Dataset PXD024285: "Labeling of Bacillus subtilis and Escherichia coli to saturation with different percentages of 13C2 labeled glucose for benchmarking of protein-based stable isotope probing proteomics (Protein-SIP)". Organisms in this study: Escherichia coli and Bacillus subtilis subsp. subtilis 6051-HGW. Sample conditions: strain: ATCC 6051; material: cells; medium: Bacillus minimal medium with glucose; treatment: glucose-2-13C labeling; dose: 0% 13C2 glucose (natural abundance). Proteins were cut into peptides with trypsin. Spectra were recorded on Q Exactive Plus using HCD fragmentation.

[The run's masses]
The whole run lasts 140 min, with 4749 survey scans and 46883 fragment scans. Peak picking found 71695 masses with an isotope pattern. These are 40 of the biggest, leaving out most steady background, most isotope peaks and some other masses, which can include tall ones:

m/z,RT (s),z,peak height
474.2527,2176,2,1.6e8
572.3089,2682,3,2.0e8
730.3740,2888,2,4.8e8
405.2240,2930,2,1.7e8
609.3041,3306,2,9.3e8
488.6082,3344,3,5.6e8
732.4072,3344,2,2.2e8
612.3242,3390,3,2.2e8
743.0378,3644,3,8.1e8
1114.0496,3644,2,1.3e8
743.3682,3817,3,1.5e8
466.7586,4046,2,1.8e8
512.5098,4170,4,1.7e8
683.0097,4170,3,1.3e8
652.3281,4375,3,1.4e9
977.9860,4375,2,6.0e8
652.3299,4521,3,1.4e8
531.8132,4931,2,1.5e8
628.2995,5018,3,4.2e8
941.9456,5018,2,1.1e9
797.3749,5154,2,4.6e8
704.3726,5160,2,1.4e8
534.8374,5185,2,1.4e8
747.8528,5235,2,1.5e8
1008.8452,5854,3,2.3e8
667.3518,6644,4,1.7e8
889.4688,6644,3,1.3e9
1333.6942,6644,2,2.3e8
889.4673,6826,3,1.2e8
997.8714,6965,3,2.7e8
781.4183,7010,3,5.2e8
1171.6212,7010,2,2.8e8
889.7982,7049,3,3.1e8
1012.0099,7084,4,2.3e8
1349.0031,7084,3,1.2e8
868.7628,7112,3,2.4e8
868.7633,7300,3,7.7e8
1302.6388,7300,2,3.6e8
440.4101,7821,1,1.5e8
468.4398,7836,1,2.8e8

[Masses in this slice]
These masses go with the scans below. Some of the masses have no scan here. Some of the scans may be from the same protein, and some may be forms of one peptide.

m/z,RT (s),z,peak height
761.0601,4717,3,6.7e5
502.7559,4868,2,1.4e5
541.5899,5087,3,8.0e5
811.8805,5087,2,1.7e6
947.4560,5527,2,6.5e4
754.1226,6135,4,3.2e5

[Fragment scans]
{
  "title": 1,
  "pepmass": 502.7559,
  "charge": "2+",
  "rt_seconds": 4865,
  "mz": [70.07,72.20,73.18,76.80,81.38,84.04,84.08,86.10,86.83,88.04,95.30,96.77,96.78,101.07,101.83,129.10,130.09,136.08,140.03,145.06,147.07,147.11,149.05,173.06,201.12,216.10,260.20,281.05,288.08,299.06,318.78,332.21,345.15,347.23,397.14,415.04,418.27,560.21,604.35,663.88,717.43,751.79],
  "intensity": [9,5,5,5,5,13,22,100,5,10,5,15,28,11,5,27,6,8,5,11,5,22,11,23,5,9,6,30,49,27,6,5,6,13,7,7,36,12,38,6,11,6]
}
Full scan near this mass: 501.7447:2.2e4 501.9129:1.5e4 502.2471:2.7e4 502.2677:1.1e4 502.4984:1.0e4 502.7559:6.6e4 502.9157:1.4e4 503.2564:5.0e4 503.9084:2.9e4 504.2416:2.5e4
Assigned peaks:
- y1 +K, 147.11
- y2 +I, 260.20
- y3 +S, 347.23
- y4 +A, 418.27
- y5 +W, 604.35
- y6 +L, 717.43
- b2 +DG, 173.06
- b3 +D, 288.08
- y1-H2O, 129.10
- y1-NH3, 130.09
- y4-NH3²⁺, 201.12
- a1, 88.04
- a2, 145.06
- immonium K-NH3, 84.08
- immonium L/I, 86.10
Top candidate: DGDLWASIK
Confidence: very high, 99%
Not ruled out: none

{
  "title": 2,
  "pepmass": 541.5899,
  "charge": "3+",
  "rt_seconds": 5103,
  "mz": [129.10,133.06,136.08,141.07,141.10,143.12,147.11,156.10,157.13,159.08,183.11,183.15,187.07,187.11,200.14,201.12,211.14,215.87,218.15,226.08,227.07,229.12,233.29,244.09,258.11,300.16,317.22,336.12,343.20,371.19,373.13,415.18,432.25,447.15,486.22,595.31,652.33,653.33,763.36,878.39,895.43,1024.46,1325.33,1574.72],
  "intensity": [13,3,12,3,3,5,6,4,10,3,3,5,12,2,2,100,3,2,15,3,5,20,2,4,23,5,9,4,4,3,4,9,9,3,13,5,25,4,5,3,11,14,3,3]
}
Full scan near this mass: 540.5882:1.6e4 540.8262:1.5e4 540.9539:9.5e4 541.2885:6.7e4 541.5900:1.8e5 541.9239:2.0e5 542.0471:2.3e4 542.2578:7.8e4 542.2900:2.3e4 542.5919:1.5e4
Assigned peaks:
- y1 +K, 147.11
- y2 +A, 218.15
- y3 +V, 317.22
- y4 +D, 432.25
- y5 +Y, 595.31
- y6 +G, 652.33
- y8 +DQ, 895.43
- y9 +E, 1024.46
- b2 +DI, 229.12
- b3 +A, 300.16
- b4 +D, 415.18
- b5 +A, 486.22
- y1-H2O, 129.10
- y2-H2O, 200.14
- y7-NH3, 763.36
- y8-NH3, 878.39
- a2, 201.12
- internal AD-CO, 159.08
- internal AD, 187.07
- internal DQ, 244.09
- internal ADA, 258.11
- internal GYD, 336.12
- internal IADA, 371.19
- internal EDQ, 373.13
- immonium Y, 136.08
Top candidate: DIADAIEDQGYDVAK
Confidence: very high, 99%
Not ruled out: none

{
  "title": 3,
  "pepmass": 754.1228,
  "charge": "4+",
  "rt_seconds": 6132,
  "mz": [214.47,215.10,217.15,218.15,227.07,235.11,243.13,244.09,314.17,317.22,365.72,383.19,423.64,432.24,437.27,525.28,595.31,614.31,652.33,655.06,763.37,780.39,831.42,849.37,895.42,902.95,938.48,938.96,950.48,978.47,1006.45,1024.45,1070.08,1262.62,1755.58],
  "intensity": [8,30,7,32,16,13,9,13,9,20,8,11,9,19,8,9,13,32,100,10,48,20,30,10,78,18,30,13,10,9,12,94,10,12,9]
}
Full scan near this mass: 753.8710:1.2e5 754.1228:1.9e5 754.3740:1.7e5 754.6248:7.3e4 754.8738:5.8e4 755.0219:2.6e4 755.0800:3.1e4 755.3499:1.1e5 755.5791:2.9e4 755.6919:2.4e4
Assigned peaks:
- y2 +AK, 218.15
- y3 +V, 317.22
- y4 +D, 432.24
- y5 +Y, 595.31
- y6 +G, 652.33
- y7 +Q, 780.39
- y8 +D, 895.42
- y9 +E, 1024.45
- b2 +VD, 215.10
- b3 +V, 314.17
- b8, 849.37
- b12, 1262.62
- b17²⁺, 902.95
- b18²⁺ +A, 938.48
- y7-NH3, 763.37
- y9-H2O, 1006.45
- b4-H2O, 383.19
- internal SF, 235.11
- internal IE, 243.13
- internal DQ, 244.09
Top candidate: VDVSFDADKVSVKDIADAIEDQGYDVAK via the M+1 peak
Confidence: very high, 99%
Not ruled out: none

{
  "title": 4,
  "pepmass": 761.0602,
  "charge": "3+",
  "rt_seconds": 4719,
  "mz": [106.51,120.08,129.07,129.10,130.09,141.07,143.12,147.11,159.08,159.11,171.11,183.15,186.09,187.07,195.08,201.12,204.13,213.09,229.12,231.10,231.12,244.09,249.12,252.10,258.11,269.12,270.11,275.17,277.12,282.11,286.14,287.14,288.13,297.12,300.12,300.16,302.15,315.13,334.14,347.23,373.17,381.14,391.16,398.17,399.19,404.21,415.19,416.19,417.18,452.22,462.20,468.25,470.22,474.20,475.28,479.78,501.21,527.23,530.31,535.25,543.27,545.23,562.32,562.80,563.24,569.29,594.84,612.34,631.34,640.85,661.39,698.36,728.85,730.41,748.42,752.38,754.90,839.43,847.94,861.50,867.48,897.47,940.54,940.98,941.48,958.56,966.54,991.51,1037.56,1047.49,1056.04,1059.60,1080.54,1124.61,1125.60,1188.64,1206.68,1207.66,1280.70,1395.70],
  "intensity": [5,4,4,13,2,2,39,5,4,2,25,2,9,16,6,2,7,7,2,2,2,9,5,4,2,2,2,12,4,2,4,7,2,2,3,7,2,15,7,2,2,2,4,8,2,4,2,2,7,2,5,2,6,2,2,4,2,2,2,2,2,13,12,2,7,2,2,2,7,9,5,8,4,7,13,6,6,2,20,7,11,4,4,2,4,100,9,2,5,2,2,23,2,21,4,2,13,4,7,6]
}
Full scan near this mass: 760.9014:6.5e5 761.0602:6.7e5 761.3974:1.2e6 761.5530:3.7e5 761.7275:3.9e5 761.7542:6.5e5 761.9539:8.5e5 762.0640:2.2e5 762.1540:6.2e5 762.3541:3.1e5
Assigned peaks:
- y1 +K, 147.11
- y2 +G, 204.13
- y3 +A, 275.17
- y4 +E, 404.21
- y6 +NL, 631.34
- y7 +V, 730.41
- y9 +VH, 966.54
- y11 +SA, 1124.61
- y11²⁺, 562.80
- y12²⁺ +V, 612.34
- y13 +G, 1280.70
- y13²⁺, 640.85
- y14²⁺ +D, 698.36
- y15²⁺ +L, 754.90
- y17²⁺ +GE, 847.94
- y18²⁺ +V, 897.47
- y19²⁺ +S, 940.98
- y20²⁺ +T, 991.51
- y21²⁺ +E, 1056.04
- b2 +AV, 171.11
- b3 +E, 300.16
- y1-H2O, 129.10
- y1-NH3, 130.09
- y17-NH3²⁺, 839.43
- b5-H2O, 470.22
- b6-H2O, 569.29
- a2, 143.12
- internal EAG, 258.11
- internal VGE, 286.14
- internal SVGE, 373.17
Top candidate: AVETSVGELDGVSAVHVNLEAGK
Confidence: very high, 99%
Not ruled out: none
Probable second peptide in the scan: AGGEFTPLSVSGASLK (2+), giving b2 129.07, b3 186.09, b4 315.13, y3 347.23, b5 462.20, y6 562.32, b6 563.24, y7 661.39, y8 748.42, y9 861.50, y10 958.56, y11 1059.60, y12 1206.68

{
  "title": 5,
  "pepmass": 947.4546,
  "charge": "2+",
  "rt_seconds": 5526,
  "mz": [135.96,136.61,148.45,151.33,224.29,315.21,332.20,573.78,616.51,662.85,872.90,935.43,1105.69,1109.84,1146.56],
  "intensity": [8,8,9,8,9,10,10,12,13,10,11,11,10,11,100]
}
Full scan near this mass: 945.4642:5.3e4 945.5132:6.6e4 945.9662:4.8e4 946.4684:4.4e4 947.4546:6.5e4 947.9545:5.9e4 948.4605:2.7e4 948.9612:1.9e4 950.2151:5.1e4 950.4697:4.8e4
Assigned peaks:
- y9, 1146.56
- y9²⁺, 573.78
- b3 +IAF, 332.20
Top candidate: IAFETGEPQSTYFTFR
Confidence: low, 60%
Not ruled out: none

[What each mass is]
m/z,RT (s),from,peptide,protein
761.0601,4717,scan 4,AVETSVGELDGVSAVHVNLEAGK,copZ
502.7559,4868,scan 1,DGDLWASIK,tcyA
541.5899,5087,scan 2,DIADAIEDQGYDVAK,copZ
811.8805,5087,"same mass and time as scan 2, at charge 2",DIADAIEDQGYDVAK,copZ
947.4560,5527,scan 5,IAFETGEPQSTYFTFR (uncertain),"tcyA, if the peptide is right"
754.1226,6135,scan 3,VDVSFDADKVSVKDIADAIEDQGYDVAK via the M+1 peak,copZ

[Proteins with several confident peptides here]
- Scans 2, 3 and 4: 3 peptides of Copper chaperone CopZ (copZ, O32221). These scans cover residues 19-69 of its 69 residues.